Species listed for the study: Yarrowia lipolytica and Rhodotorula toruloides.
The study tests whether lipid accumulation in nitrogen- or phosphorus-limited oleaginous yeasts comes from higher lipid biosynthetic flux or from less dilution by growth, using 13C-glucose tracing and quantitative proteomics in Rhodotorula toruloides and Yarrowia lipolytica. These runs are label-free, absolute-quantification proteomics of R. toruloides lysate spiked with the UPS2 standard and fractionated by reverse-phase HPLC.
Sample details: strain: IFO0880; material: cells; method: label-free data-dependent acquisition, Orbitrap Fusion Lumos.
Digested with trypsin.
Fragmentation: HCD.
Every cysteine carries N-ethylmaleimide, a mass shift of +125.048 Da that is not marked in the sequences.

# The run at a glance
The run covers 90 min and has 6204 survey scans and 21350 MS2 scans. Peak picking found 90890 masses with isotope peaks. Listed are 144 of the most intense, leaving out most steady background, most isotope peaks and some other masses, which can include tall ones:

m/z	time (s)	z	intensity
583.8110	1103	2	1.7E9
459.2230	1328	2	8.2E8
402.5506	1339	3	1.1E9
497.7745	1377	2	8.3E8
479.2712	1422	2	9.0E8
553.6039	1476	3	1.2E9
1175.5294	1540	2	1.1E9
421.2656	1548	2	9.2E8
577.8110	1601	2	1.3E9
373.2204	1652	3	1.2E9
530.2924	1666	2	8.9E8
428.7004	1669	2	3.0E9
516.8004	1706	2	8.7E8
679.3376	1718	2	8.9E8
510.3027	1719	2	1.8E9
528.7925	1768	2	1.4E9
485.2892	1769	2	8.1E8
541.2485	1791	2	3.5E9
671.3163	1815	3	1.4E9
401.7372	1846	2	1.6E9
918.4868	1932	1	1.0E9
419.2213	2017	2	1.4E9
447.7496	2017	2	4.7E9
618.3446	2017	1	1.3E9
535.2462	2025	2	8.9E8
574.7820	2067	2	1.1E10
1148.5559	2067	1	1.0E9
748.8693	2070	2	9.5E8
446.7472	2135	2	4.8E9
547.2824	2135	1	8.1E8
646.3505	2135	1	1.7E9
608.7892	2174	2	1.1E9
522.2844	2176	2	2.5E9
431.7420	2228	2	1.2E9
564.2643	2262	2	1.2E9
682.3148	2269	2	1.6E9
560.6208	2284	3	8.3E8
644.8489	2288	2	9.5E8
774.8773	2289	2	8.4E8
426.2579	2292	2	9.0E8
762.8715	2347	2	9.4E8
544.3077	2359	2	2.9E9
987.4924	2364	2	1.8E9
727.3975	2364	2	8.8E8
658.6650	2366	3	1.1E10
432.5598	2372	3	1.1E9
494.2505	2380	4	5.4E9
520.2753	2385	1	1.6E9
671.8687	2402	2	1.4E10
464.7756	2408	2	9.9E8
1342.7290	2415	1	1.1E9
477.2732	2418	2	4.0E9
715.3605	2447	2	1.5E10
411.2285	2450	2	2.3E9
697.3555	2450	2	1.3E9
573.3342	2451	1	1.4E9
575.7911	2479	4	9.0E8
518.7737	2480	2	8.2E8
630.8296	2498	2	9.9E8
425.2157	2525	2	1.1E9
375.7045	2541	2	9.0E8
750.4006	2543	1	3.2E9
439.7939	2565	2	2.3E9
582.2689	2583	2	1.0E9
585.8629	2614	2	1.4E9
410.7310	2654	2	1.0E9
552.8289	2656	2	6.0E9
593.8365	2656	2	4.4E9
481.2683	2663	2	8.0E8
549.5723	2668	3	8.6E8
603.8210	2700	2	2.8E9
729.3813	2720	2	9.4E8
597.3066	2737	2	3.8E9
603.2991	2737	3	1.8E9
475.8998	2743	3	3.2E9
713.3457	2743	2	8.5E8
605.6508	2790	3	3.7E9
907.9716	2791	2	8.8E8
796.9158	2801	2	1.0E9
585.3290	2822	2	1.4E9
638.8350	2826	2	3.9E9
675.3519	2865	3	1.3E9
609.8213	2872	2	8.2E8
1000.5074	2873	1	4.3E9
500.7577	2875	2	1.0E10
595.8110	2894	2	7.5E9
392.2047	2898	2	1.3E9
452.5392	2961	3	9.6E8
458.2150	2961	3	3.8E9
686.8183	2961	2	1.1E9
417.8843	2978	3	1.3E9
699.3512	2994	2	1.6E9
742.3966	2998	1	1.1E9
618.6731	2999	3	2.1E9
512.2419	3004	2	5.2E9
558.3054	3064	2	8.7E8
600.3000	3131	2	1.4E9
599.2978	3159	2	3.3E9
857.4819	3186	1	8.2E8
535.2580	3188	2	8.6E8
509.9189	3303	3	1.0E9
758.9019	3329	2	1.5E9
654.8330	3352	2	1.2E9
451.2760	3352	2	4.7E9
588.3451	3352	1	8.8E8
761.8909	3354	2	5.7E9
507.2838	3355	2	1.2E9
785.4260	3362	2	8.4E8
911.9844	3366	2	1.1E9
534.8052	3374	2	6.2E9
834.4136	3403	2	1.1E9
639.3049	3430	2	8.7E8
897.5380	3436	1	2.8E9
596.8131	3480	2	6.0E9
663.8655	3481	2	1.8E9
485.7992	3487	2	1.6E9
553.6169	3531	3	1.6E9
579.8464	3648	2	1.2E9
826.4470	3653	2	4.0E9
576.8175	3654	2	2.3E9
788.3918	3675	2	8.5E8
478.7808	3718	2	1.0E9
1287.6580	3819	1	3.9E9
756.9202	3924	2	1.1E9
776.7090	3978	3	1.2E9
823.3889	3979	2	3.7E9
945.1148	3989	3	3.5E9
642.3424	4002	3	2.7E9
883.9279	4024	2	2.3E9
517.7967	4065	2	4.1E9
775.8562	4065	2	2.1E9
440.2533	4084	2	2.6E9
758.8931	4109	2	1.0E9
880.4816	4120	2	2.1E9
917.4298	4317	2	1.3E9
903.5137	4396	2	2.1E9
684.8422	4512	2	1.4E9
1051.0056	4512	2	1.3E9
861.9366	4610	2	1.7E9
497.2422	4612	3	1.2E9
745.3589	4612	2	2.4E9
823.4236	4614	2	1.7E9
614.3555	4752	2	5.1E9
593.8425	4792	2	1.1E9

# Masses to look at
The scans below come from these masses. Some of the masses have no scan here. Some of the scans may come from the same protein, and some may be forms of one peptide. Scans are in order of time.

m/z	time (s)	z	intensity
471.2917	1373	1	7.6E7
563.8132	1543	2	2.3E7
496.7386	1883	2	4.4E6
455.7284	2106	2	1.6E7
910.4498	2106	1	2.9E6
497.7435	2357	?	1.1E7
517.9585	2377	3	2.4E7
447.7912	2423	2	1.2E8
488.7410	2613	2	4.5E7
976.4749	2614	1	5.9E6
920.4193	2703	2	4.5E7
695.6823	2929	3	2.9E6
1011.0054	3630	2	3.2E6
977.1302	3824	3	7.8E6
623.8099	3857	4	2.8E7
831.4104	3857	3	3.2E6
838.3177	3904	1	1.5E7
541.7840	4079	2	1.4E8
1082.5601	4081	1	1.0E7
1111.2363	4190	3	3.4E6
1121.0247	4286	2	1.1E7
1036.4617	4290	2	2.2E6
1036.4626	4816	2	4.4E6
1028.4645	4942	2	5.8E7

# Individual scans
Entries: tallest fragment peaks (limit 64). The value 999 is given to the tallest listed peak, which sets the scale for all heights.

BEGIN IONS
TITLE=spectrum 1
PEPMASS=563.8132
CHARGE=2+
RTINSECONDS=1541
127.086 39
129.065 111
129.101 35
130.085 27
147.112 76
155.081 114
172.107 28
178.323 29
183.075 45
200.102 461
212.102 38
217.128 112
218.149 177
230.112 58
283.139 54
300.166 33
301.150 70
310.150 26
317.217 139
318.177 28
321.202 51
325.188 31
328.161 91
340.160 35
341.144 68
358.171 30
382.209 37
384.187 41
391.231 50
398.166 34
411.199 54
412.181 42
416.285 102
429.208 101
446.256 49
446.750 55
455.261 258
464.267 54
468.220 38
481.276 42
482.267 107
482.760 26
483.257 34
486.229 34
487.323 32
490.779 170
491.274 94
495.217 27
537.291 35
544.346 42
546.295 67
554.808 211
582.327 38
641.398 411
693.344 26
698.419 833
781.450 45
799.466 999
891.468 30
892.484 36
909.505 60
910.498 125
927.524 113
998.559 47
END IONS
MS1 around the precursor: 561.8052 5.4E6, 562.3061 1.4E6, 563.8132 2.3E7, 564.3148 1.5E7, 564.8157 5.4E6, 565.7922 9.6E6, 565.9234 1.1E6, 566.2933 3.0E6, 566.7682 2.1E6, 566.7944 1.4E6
Best match: GAAQTGPGAVVAK (99%)
Identified fragments:
799.466 → y9
698.419 → y8
200.102 → b3
641.398 → y7
455.261 → y10-H2O(2+)
554.808 → prec-H2O(2+)
218.149 → y2
490.779 → y11-H2O(2+)
317.217 → y3
910.498 → y10-NH3
155.081 → GP internal
927.524 → y10
129.065 → b2
416.285 → y4
429.208 → b5
491.274 → y11-NH3(2+)
328.161 → b4
147.112 → y1
301.150 → AQT internal
909.505 → y10-H2O
230.112 → QT internal
411.199 → b5-H2O
283.139 → GPGA internal
464.267 → y10(2+)
321.202 → y7(2+)
391.231 → y9-H2O(2+)
998.559 → y11
781.450 → y9-H2O
412.181 → b5-NH3
544.346 → y6
384.187 → QTGP internal
127.086 → GP-CO internal
212.102 → GPG internal
468.220 → b6-H2O
129.101 → y1-H2O
486.229 → b6
300.166 → a4
487.323 → y5
325.188 → PGAV internal
358.171 → AQTG internal
891.468 → b11-H2O
172.107 → a3
130.085 → y1-NH3
310.150 → b4-H2O

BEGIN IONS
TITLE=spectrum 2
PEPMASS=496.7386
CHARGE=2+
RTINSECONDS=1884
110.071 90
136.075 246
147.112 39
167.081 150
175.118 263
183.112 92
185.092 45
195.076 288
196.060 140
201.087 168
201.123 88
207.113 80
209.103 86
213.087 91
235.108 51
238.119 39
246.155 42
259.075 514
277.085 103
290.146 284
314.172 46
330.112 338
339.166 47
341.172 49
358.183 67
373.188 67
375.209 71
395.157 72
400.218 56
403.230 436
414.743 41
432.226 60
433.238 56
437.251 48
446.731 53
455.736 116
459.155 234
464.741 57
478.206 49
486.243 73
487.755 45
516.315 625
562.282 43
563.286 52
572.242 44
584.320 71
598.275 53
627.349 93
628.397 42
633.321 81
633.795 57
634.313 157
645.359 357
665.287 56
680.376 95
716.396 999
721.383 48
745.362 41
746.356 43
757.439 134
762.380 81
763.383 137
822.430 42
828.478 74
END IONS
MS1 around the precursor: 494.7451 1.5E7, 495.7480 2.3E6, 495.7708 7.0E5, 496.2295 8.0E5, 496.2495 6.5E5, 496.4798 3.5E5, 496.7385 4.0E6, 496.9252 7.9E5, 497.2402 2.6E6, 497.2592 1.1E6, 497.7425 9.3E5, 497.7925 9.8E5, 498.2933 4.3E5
Best match: EM(ox)AELIDR (99%)
Identified fragments:
716.396 → y6
516.315 → y4
259.075 → b2-H2O
403.230 → y3
645.359 → y5
330.112 → b3-H2O
290.146 → y2
175.118 → y1
459.155 → b4-H2O
201.087 → AE internal
277.085 → b2
627.349 → y5-H2O
213.087 → b2-CH4SO
464.741 → prec-CH4SO(2+)
314.172 → AEL internal
572.242 → b5-H2O

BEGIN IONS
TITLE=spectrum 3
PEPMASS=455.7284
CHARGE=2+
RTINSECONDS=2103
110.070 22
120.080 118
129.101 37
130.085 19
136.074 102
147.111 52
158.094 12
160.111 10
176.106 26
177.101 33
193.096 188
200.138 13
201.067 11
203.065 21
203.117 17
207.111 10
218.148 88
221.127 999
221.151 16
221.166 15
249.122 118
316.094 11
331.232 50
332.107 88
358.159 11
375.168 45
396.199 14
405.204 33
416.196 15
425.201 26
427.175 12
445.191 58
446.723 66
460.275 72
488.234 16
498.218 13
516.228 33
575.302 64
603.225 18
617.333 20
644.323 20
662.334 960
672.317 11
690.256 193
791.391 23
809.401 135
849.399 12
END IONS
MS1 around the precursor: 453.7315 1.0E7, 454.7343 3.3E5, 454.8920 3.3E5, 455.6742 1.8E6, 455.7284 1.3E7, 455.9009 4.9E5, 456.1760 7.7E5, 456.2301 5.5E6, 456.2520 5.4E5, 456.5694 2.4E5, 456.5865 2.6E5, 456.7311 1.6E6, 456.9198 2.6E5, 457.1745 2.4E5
Best match: TFSDELAK (99%)
Identified fragments:
221.127 → a2
662.334 → y6
809.401 → y7
120.080 → imm. F
249.122 → b2
332.107 → SDE internal
218.148 → y2
460.275 → y4
446.723 → prec-H2O(2+)
575.302 → y5
445.191 → SDEL internal
147.111 → y1
331.232 → y3
129.101 → y1-H2O
405.204 → y7(2+)
791.391 → y7-H2O
203.065 → SD internal
644.323 → y6-H2O
130.085 → y1-NH3
396.199 → y7-H2O(2+)
200.138 → y2-H2O
358.159 → DEL internal

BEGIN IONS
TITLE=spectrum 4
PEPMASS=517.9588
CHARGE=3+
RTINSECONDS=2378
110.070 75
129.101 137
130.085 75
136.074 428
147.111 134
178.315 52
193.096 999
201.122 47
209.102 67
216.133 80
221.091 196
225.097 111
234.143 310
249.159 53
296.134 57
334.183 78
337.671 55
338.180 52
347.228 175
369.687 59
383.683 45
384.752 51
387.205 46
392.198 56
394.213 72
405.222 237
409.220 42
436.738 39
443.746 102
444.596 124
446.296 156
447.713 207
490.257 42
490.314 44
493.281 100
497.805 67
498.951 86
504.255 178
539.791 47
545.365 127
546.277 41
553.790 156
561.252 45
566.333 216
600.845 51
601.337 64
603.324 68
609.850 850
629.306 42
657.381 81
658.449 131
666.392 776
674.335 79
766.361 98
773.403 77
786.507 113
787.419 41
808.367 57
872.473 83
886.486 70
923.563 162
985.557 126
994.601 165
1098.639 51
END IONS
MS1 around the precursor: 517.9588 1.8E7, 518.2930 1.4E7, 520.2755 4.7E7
Best match: GYISHAHQLVVLSK (99%)
Identified fragments:
193.096 → a2
609.850 → y11(2+)
666.392 → y12(2+)
136.074 → imm. Y
234.143 → y2
566.333 → y10(2+)
447.713 → b8(2+)
221.091 → b2
504.255 → b9(2+)
347.228 → y3
994.601 → y9
923.563 → y8
553.790 → b10(2+)
446.296 → y4
129.101 → y1-H2O
147.111 → y1
658.449 → y6
545.365 → y5
444.596 → y12(3+)
786.507 → y7
225.097 → SH internal
766.361 → b7
498.951 → y13(3+)
657.381 → y12-H2O(2+)
216.133 → y2-H2O
130.085 → y1-NH3
110.070 → imm. H
603.324 → b11(2+)
209.102 → HA internal
497.805 → y9(2+)
601.337 → y11-NH3(2+)
296.134 → SHA internal
338.180 → ISH internal
600.845 → y11-H2O(2+)
384.752 → y7-H2O(2+)
201.122 → IS internal
383.683 → b7(2+)
409.220 → ISHA internal
629.306 → b6

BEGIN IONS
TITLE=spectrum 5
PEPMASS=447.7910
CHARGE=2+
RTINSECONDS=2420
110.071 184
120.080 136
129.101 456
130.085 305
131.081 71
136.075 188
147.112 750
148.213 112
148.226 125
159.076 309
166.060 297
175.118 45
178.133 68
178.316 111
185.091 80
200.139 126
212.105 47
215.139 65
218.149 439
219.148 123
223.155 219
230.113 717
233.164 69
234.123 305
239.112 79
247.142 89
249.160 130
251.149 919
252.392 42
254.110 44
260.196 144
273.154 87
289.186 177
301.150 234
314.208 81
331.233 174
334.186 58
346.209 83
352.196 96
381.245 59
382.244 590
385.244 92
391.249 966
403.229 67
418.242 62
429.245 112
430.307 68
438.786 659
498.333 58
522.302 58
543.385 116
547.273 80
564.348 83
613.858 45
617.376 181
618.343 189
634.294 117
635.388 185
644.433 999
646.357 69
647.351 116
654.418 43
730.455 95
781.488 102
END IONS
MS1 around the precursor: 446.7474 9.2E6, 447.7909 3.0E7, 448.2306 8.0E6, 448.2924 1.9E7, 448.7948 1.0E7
Best match: LHTLVALK (99%)
Identified fragments:
644.433 → y6
391.249 → y7(2+)
251.149 → b2
147.112 → y1
438.786 → prec-H2O(2+)
382.244 → y7-H2O(2+)
129.101 → y1-H2O
130.085 → y1-NH3
223.155 → a2
635.388 → b6
110.071 → imm. H
617.376 → b6-H2O
331.233 → y3
260.196 → y2
543.385 → y5
781.488 → y7
352.196 → b3
730.455 → b7-H2O
385.244 → TLVA internal
564.348 → b5
314.208 → y3-NH3
239.112 → HT internal
215.139 → TL internal
334.186 → b3-H2O

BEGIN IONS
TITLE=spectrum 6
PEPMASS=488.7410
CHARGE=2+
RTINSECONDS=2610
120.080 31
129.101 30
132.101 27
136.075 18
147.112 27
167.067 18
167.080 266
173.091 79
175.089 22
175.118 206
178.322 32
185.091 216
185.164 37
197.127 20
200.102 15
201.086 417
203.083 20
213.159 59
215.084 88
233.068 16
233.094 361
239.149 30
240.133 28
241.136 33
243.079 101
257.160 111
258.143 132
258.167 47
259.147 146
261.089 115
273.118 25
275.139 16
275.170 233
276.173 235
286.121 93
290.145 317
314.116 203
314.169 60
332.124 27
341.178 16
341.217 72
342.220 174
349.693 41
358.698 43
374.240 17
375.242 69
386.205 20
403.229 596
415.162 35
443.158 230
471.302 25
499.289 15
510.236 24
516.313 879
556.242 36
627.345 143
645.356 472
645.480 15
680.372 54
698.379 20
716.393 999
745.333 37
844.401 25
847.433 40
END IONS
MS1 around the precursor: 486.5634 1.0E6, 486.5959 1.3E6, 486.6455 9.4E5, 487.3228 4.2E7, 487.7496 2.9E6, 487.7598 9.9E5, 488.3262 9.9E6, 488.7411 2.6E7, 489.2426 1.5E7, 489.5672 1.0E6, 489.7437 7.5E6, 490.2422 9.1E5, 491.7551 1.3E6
Compared with scan 2, the neutral mass is about 16.00 Da lighter. Shared peaks include that scan's y1, y2, y3, y4, y5 and y6. Moved by the same mass: that scan's b2 to 261.089.
Best match: EMAELIDR (99%)
Identified fragments:
716.393 → y6
516.313 → y4
403.229 → y3
645.356 → y5
201.086 → AE internal
233.094 → a2
290.145 → y2
443.158 → b4-H2O
175.118 → y1
314.116 → b3-H2O
627.345 → y5-H2O
261.089 → b2
243.079 → b2-H2O
173.091 → AE-CO internal
314.169 → AEL internal
358.698 → y6(2+)
349.693 → y6-H2O(2+)
847.433 → y7
556.242 → b5-H2O
332.124 → b3
273.118 → y2-NH3
175.089 → MA-CO internal
698.379 → y6-H2O
203.083 → MA internal
386.205 → y3-NH3
499.289 → y4-NH3

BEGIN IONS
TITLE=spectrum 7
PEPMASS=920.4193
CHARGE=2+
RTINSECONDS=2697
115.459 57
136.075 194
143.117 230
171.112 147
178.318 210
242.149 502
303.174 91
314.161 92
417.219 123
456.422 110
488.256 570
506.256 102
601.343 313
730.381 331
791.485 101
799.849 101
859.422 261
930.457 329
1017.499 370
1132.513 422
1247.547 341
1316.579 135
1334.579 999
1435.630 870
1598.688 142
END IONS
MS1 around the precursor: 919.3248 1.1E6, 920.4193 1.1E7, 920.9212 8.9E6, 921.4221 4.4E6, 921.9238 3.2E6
Best match: GLAYTSDDSAEEIANQR (99%)
Identified fragments:
1334.579 → y12
1435.630 → y13
488.256 → y4
242.149 → b3
1132.513 → y10
1017.499 → y9
1247.547 → y11
730.381 → y6
930.457 → y8
601.343 → y5
859.422 → y7
143.117 → a2
136.075 → imm. Y
171.112 → b2
1598.688 → y14
1316.579 → y12-H2O
417.219 → y3
506.256 → b5
799.849 → y14(2+)
303.174 → y2

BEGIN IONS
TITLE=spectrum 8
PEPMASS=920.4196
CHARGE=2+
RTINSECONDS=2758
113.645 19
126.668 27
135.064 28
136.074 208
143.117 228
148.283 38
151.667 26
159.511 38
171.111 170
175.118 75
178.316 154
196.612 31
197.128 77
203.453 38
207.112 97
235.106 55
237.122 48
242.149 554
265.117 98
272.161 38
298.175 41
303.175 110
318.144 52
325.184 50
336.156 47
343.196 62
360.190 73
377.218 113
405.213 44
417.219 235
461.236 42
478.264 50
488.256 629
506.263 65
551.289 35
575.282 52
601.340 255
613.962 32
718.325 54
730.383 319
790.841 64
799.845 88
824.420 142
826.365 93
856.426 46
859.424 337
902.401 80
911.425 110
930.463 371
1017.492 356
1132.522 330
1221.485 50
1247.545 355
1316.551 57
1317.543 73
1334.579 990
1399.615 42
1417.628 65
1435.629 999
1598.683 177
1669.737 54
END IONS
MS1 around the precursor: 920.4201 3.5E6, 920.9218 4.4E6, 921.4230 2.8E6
The same precursor as scan 7. Recurring here: scan 7's y8, y9, y10, y11, y12, y13, y14 and y14(2+).
Best match: GLAYTSDDSAEEIANQR (99%)
Identified fragments:
1435.629 → y13
1334.579 → y12
488.256 → y4
242.149 → b3
930.463 → y8
1017.492 → y9
1247.545 → y11
859.424 → y7
1132.522 → y10
730.383 → y6
601.340 → y5
417.219 → y3
143.117 → a2
136.074 → imm. Y
1598.683 → y14
171.111 → b2
377.218 → a4
303.175 → y2
265.117 → YT internal
207.112 → AY-CO internal
826.365 → y15-H2O(2+)
799.845 → y14(2+)
175.118 → y1
1317.543 → y12-NH3
1417.628 → y13-H2O
506.263 → b5
790.841 → y14-H2O(2+)
235.106 → AY internal
718.325 → y13(2+)
1669.737 → y15
318.144 → AYT-H2O internal
575.282 → b6-H2O
478.264 → a5
1221.485 → b12-H2O
237.122 → YT-CO internal
336.156 → AYT internal
405.213 → b4

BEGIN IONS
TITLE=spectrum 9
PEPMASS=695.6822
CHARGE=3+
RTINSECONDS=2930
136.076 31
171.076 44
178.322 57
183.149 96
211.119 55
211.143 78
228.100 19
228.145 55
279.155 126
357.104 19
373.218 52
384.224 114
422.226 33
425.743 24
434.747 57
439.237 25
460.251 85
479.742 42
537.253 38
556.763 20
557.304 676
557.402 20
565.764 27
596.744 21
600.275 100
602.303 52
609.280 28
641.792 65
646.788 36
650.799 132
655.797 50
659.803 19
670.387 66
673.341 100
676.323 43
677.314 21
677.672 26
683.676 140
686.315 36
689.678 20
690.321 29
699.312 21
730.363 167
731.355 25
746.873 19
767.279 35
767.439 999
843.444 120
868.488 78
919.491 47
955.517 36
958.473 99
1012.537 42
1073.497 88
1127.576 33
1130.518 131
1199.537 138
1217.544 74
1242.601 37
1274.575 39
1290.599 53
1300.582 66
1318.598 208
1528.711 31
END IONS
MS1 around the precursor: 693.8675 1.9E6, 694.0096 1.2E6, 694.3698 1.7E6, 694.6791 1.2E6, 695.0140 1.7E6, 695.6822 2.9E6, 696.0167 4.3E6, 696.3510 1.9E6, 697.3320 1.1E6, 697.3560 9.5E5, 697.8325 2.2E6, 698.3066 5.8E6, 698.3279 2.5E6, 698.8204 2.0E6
Best match: ARPNYAGLDDGSTPLPSPTR (99%)
Identified fragments:
767.439 → y7
557.304 → y5
1318.598 → b13
730.363 → b7
1199.537 → b12-H2O
650.799 → b13-H2O(2+)
1130.518 → b11
279.155 → y5(2+)
843.444 → b8
384.224 → y7(2+)
600.275 → b12-H2O(2+)
673.341 → b6
958.473 → b9
183.149 → PL-CO internal
1073.497 → b10
460.251 → y4
868.488 → y8
211.143 → PL internal
1217.544 → b12
670.387 → y6
1300.582 → b13-H2O
434.747 → y8(2+)
211.119 → b2-NH3
228.145 → b2
1290.599 → a13
373.218 → y3
602.303 → b5
1012.537 → y10
479.742 → b9(2+)
537.253 → b10(2+)
1242.601 → y12
955.517 → y9
422.226 → b8(2+)
1127.576 → y11
136.076 → imm. Y
609.280 → b12(2+)
565.764 → b11(2+)
439.237 → b4
425.743 → y8-H2O(2+)
689.678 → prec-H2O(3+)
556.763 → b11-H2O(2+)
659.803 → b13(2+)

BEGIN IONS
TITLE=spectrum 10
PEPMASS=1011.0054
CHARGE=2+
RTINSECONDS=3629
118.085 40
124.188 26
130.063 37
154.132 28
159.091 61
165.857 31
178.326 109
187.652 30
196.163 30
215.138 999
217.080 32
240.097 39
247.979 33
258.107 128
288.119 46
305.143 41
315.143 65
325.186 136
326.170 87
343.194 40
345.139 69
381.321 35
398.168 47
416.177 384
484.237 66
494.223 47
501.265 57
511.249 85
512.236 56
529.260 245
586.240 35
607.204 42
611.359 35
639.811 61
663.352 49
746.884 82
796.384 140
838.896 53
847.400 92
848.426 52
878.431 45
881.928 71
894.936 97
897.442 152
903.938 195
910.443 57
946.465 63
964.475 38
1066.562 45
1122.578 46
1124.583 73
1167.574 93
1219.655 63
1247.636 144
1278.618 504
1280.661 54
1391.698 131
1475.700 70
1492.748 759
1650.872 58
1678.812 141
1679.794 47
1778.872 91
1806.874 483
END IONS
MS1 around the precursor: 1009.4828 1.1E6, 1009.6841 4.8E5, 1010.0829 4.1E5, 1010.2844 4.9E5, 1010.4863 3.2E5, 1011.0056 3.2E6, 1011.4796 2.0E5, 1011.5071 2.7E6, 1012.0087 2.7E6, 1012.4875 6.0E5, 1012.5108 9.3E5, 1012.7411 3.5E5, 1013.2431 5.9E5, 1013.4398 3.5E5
Best match: ASEQIPDRPGPVGSTWQPV (99%)
Identified fragments:
215.138 → y2
1492.748 → b15
1806.874 → b17
416.177 → b4
529.260 → b5
903.938 → b17(2+)
897.442 → b8
1247.636 → b12
1678.812 → b16
325.186 → y3-H2O
1391.698 → b14
258.107 → EQ internal
894.936 → b17-H2O(2+)
1778.872 → a17
326.170 → y3-NH3
511.249 → b5-H2O
746.884 → b15(2+)
1124.583 → y11
1475.700 → b15-NH3
345.139 → SEQ internal
315.143 → WQ internal
159.091 → imm. W
501.265 → a5
512.236 → b5-NH3
1280.661 → y12
398.168 → b4-H2O
288.119 → b3
343.194 → y3
118.085 → y1
240.097 → EQ-H2O internal
217.080 → SE internal

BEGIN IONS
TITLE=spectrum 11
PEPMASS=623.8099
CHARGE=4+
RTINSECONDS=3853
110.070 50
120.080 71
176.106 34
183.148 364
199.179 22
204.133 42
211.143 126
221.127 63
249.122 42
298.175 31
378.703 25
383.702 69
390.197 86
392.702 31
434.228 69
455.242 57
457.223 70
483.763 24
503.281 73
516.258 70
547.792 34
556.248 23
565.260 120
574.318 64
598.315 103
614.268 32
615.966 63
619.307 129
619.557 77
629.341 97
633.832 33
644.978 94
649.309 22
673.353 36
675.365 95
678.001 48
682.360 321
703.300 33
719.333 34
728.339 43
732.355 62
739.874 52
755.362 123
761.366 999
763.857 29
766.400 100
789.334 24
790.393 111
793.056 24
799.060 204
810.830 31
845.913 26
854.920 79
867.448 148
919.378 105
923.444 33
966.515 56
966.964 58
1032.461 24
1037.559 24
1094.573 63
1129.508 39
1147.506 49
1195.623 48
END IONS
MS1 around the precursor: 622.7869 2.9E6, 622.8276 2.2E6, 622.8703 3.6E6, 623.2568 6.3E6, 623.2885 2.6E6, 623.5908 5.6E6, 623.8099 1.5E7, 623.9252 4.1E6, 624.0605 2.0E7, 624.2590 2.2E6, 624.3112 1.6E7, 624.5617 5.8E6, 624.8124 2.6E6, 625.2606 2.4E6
Best match: PISYVSHETDPATGAVTHIICR (99%)
Identified fragments:
761.366 → y20(3+)
183.148 → a2
682.360 → y12(2+)
799.060 → y21(3+)
867.448 → y6
619.307 → prec-H2O(4+)
211.143 → b2
565.260 → b10(2+)
790.393 → y14(2+)
598.315 → y10(2+)
766.400 → y5
629.341 → y4
644.978 → y17(3+)
854.920 → y15(2+)
619.557 → prec-NH3(4+)
457.223 → b8(2+)
516.258 → y3
383.702 → y5(2+)
434.228 → y6(2+)
1094.573 → y9
615.966 → y16(3+)
732.355 → y19(3+)
966.964 → y17(2+)
455.242 → y12(3+)
966.515 → y7
739.874 → y13(2+)
110.070 → imm. H
1195.623 → y10
678.001 → y18(3+)
728.339 → b14(2+)
1129.508 → b10
673.353 → y12-H2O(2+)
719.333 → b14-H2O(2+)
547.792 → y9(2+)
633.832 → y11(2+)
923.444 → y16(2+)
298.175 → b3
392.702 → b7(2+)
763.857 → b15(2+)
845.913 → y15-H2O(2+)
1037.559 → y8
483.763 → y7(2+)
649.309 → b12(2+)

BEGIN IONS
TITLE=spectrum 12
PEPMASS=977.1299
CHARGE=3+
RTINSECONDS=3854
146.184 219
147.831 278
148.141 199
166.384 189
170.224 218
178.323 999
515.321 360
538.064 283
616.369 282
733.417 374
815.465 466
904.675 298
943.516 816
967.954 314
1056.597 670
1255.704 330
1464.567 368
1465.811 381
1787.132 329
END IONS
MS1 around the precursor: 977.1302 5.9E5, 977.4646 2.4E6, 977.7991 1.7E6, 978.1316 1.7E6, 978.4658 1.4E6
Best match: RDEDQMDTEGEASPLAQLQAQTPTVAK (90%)
Identified fragments:
943.516 → y9
1056.597 → y10
815.465 → y8
1465.811 → y14
733.417 → y14(2+)
1464.567 → b13
515.321 → y5
1255.704 → y12
616.369 → y6

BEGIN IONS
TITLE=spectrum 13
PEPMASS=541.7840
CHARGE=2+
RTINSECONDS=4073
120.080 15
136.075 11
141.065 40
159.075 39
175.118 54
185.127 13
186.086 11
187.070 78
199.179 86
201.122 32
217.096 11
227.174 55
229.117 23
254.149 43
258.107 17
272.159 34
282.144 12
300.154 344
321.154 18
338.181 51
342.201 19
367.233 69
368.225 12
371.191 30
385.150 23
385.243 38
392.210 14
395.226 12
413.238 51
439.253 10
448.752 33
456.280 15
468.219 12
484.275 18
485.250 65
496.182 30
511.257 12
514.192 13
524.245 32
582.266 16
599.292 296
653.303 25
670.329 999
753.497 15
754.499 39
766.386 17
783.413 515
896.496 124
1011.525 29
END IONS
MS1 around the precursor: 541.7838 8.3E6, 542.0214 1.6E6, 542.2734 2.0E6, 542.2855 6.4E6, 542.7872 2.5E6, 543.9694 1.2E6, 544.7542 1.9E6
Best match: ADLLANFYR (99%)
Identified fragments:
670.329 → y5
783.413 → y6
300.154 → b3
599.292 → y4
896.496 → y7
199.179 → LL-CO internal
187.070 → b2
485.250 → y3
227.174 → LL internal
175.118 → y1
413.238 → b4
338.181 → y2
159.075 → a2
385.243 → a4
272.159 → a3
448.752 → y7(2+)
201.122 → DL-CO internal
1011.525 → y8
653.303 → y5-NH3
229.117 → DL internal
342.201 → DLL internal
484.275 → b5
321.154 → y2-NH3
766.386 → y6-NH3
582.266 → y4-NH3
456.280 → a5
120.080 → imm. F
392.210 → y6(2+)
185.127 → LA internal
468.219 → y3-NH3
395.226 → b4-H2O
282.144 → b3-H2O
136.075 → imm. Y
186.086 → AN internal

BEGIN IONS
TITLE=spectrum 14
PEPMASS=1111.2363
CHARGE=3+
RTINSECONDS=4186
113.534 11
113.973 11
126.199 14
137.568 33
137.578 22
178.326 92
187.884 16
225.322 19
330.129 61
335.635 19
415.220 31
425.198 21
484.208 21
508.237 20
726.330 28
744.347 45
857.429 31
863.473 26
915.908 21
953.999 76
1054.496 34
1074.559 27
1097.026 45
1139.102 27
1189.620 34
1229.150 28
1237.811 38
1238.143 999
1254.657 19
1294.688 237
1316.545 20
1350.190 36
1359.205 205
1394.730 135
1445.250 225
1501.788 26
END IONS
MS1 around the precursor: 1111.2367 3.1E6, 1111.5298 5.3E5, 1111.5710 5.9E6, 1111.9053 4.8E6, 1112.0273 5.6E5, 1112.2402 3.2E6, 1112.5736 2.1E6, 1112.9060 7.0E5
Best match: EEAITAELPTEQLPAASTVDTSTPSVAPPRPR (90%)
Identified fragments:
1238.143 → y24(2+)
1294.688 → y25(2+)
1445.250 → y28(2+)
1359.205 → y26(2+)
1394.730 → y27(2+)
953.999 → y19(2+)
330.129 → b3
744.347 → b7
1350.190 → y26-H2O(2+)
1189.620 → y23(2+)
415.220 → EAIT internal
857.429 → b8
1229.150 → y24-H2O(2+)
726.330 → b7-H2O
1074.559 → y21(2+)
1139.102 → y22(2+)
1501.788 → y29(2+)
425.198 → b4-H2O

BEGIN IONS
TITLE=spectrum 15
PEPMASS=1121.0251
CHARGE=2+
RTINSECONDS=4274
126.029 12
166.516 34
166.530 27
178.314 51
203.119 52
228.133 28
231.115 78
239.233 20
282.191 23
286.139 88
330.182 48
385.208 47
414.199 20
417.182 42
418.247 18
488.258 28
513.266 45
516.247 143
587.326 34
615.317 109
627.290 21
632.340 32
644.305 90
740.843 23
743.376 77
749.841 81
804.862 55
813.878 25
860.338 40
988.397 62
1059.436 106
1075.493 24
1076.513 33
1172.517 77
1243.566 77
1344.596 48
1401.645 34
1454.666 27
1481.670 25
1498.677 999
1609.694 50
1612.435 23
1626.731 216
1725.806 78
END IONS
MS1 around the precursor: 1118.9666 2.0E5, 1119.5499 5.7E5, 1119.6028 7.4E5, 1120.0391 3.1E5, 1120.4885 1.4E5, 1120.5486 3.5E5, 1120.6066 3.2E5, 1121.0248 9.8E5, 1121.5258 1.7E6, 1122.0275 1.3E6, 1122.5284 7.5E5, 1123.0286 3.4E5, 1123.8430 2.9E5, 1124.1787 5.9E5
Best match: MVVGEVQPGTALAQTCCQR (99%)
Identified fragments:
1498.677 → y12
1626.731 → y13
516.247 → b5
615.317 → b6
1059.436 → y7
286.139 → VGE internal
749.841 → y12(2+)
231.115 → b2
1725.806 → y14
1243.566 → y9
743.376 → b7
1172.517 → y8
988.397 → y6
804.862 → y13-H2O(2+)
203.119 → a2
1609.694 → y13-NH3
330.182 → b3
1344.596 → y10
385.208 → VVGE internal
860.338 → y5
587.326 → a6
228.133 → VQ internal
813.878 → y13(2+)
740.843 → y12-H2O(2+)
414.199 → GEVQ internal

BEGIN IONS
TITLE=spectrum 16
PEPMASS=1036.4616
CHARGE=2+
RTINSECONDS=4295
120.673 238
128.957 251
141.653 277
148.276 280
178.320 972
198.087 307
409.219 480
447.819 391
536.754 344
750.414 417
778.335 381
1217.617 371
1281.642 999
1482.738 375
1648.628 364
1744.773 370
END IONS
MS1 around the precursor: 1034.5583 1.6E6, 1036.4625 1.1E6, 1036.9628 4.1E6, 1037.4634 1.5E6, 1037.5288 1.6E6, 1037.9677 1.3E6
Best match: QDMQSSNPTM(ox)WDIIAYR (60%); else none of these (40%)
Identified fragments:
1281.642 → y10
409.219 → y3
750.414 → y6

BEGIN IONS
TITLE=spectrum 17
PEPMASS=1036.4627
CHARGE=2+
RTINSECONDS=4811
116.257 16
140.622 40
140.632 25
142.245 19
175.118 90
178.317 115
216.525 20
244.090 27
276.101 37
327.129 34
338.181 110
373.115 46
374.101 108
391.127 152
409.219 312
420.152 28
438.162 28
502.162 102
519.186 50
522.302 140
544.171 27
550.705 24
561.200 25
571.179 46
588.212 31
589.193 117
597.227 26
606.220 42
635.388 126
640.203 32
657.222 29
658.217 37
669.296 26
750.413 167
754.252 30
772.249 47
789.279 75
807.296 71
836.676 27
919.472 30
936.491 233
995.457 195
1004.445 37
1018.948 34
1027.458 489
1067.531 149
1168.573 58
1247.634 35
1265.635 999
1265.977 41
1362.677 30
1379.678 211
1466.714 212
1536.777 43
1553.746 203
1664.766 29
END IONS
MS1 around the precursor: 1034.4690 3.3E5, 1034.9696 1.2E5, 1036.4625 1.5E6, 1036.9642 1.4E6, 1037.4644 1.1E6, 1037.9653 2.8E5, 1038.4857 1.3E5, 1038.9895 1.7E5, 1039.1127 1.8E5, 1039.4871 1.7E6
Best match: QDM(ox)QSSNPTMWDIIAYR (99%)
Identified fragments:
1265.635 → y10
1027.458 → prec-H2O(2+)
409.219 → y3
936.491 → y7
1466.714 → y12
1379.678 → y11
1553.746 → y13
750.413 → y6
391.127 → b3
1067.531 → y8
522.302 → y4
635.388 → y5
589.193 → b5-NH3
338.181 → y2
374.101 → b3-NH3
502.162 → b4-NH3
175.118 → y1
789.279 → b7-H2O
807.296 → b7
1168.573 → y9
519.186 → b4
373.115 → b3-H2O
606.220 → b5
276.101 → M(ox)Q internal
1247.634 → y10-H2O
327.129 → b3-CH4SO
588.212 → b5-H2O
919.472 → y7-NH3
1664.766 → y14-NH3
244.090 → b2

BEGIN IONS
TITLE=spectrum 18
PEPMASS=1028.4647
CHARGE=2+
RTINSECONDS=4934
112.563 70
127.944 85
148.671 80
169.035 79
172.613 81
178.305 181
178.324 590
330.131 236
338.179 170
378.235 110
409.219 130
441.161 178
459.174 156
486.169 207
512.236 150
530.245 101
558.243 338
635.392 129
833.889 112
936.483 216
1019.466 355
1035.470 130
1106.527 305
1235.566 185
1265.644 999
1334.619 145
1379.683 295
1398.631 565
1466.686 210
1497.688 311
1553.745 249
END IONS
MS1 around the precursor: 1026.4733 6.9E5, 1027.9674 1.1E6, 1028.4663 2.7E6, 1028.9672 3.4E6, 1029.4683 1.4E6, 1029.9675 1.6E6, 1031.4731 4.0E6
Relative to scan 17, the neutral mass is about 16.00 Da lighter. The peaks in common include scan 17's y2, y3, y5, y7, y10, y11, y12 and y13.
Best match: QDMQSSNPTMWDIIAYR (99%)
Identified fragments:
1265.644 → y10
1019.466 → prec-H2O(2+)
1379.683 → y11
1553.745 → y13
936.483 → y7
1466.686 → y12
486.169 → b4-NH3
338.179 → y2
409.219 → y3
635.392 → y5
Likely co-fragmented peptide: EVDDVVYEADCAM(ox)ITIK [z=2] - b4 459.174, b5 558.243, y9 1106.527, y10 1235.566, y11 1398.631, y12 1497.688

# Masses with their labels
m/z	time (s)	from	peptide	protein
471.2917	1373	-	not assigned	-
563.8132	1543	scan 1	GAAQTGPGAVVAK	Armadillo-type fold (A0A0K3CFC4)
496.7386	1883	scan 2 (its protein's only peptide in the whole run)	EM(ox)AELIDR	Metalloenzyme, LuxS/M16 peptidase-like protein (A0A0K3CIU1) (rests on one peptide)
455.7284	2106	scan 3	TFSDELAK	Armadillo-type fold (A0A0K3CFC4)
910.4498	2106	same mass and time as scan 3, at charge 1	TFSDELAK	Armadillo-type fold (A0A0K3CFC4)
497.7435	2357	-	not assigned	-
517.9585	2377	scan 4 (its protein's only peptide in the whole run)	GYISHAHQLVVLSK	COP9 signalosome complex subunit (A0A0K3CAN0) (rests on one peptide)
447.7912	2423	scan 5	LHTLVALK	glutamine--tRNA ligase (A0A0K3CGC5)
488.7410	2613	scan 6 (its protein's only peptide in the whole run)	EMAELIDR	Metalloenzyme, LuxS/M16 peptidase-like protein (A0A0K3CIU1) (rests on one peptide)
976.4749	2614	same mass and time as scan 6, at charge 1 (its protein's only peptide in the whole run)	EMAELIDR	Metalloenzyme, LuxS/M16 peptidase-like protein (A0A0K3CIU1) (rests on one peptide)
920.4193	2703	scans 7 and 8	GLAYTSDDSAEEIANQR	glutamine--tRNA ligase (A0A0K3CGC5)
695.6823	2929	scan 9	ARPNYAGLDDGSTPLPSPTR	Histone deacetylase domain-domain containing protein (A0A2T0AG33)
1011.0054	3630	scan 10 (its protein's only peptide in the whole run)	ASEQIPDRPGPVGSTWQPV	Actin binding protein (A0A2T0AFC2) (rests on one peptide)
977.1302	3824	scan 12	RDEDQMDTEGEASPLAQLQAQTPTVAK	Armadillo-type fold (A0A0K3CFC4)
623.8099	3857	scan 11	PISYVSHETDPATGAVTHIICR	glutamine--tRNA ligase (A0A0K3CGC5)
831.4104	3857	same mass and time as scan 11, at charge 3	PISYVSHETDPATGAVTHIICR	glutamine--tRNA ligase (A0A0K3CGC5)
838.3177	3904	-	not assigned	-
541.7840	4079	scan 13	ADLLANFYR	Armadillo-type fold (A0A0K3CFC4)
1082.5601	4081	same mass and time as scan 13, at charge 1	ADLLANFYR	Armadillo-type fold (A0A0K3CFC4)
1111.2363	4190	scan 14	EEAITAELPTEQLPAASTVDTSTPSVAPPRPR	Histone deacetylase domain-domain containing protein (A0A2T0AG33)
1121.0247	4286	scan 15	MVVGEVQPGTALAQTCCQR	Armadillo-type fold (A0A0K3CFC4)
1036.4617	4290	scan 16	QDMQSSNPTM(ox)WDIIAYR (uncertain)	glutamine--tRNA ligase (A0A0K3CGC5), if the peptide is right
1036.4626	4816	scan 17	QDM(ox)QSSNPTMWDIIAYR	glutamine--tRNA ligase (A0A0K3CGC5)
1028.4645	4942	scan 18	QDMQSSNPTMWDIIAYR	glutamine--tRNA ligase (A0A0K3CGC5)

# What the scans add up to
- Scans 1, 3, 12, 13 and 15: 5 peptides of Armadillo-type fold (FGENESH: predicted gene_6.8, A0A0K3CFC4). These scans cover residues 112-130, 374-382, 444-470, 552-559 and 852-864 of its 1290 residues.
- Scans 5, 7, 8, 11, 17 and 18: 4 peptides of glutamine--tRNA ligase (FGENESH: predicted gene_3.558, A0A0K3CGC5). These scans cover residues 346-362, 406-422, 519-526 and 647-668 of its 825 residues. Scan 16 may belong here too.
- Scans 9 and 14: 2 peptides of Histone deacetylase domain-domain containing protein (AAT19DRAFT_12362, A0A2T0AG33). These scans cover residues 58-89 and 698-717 of its 803 residues.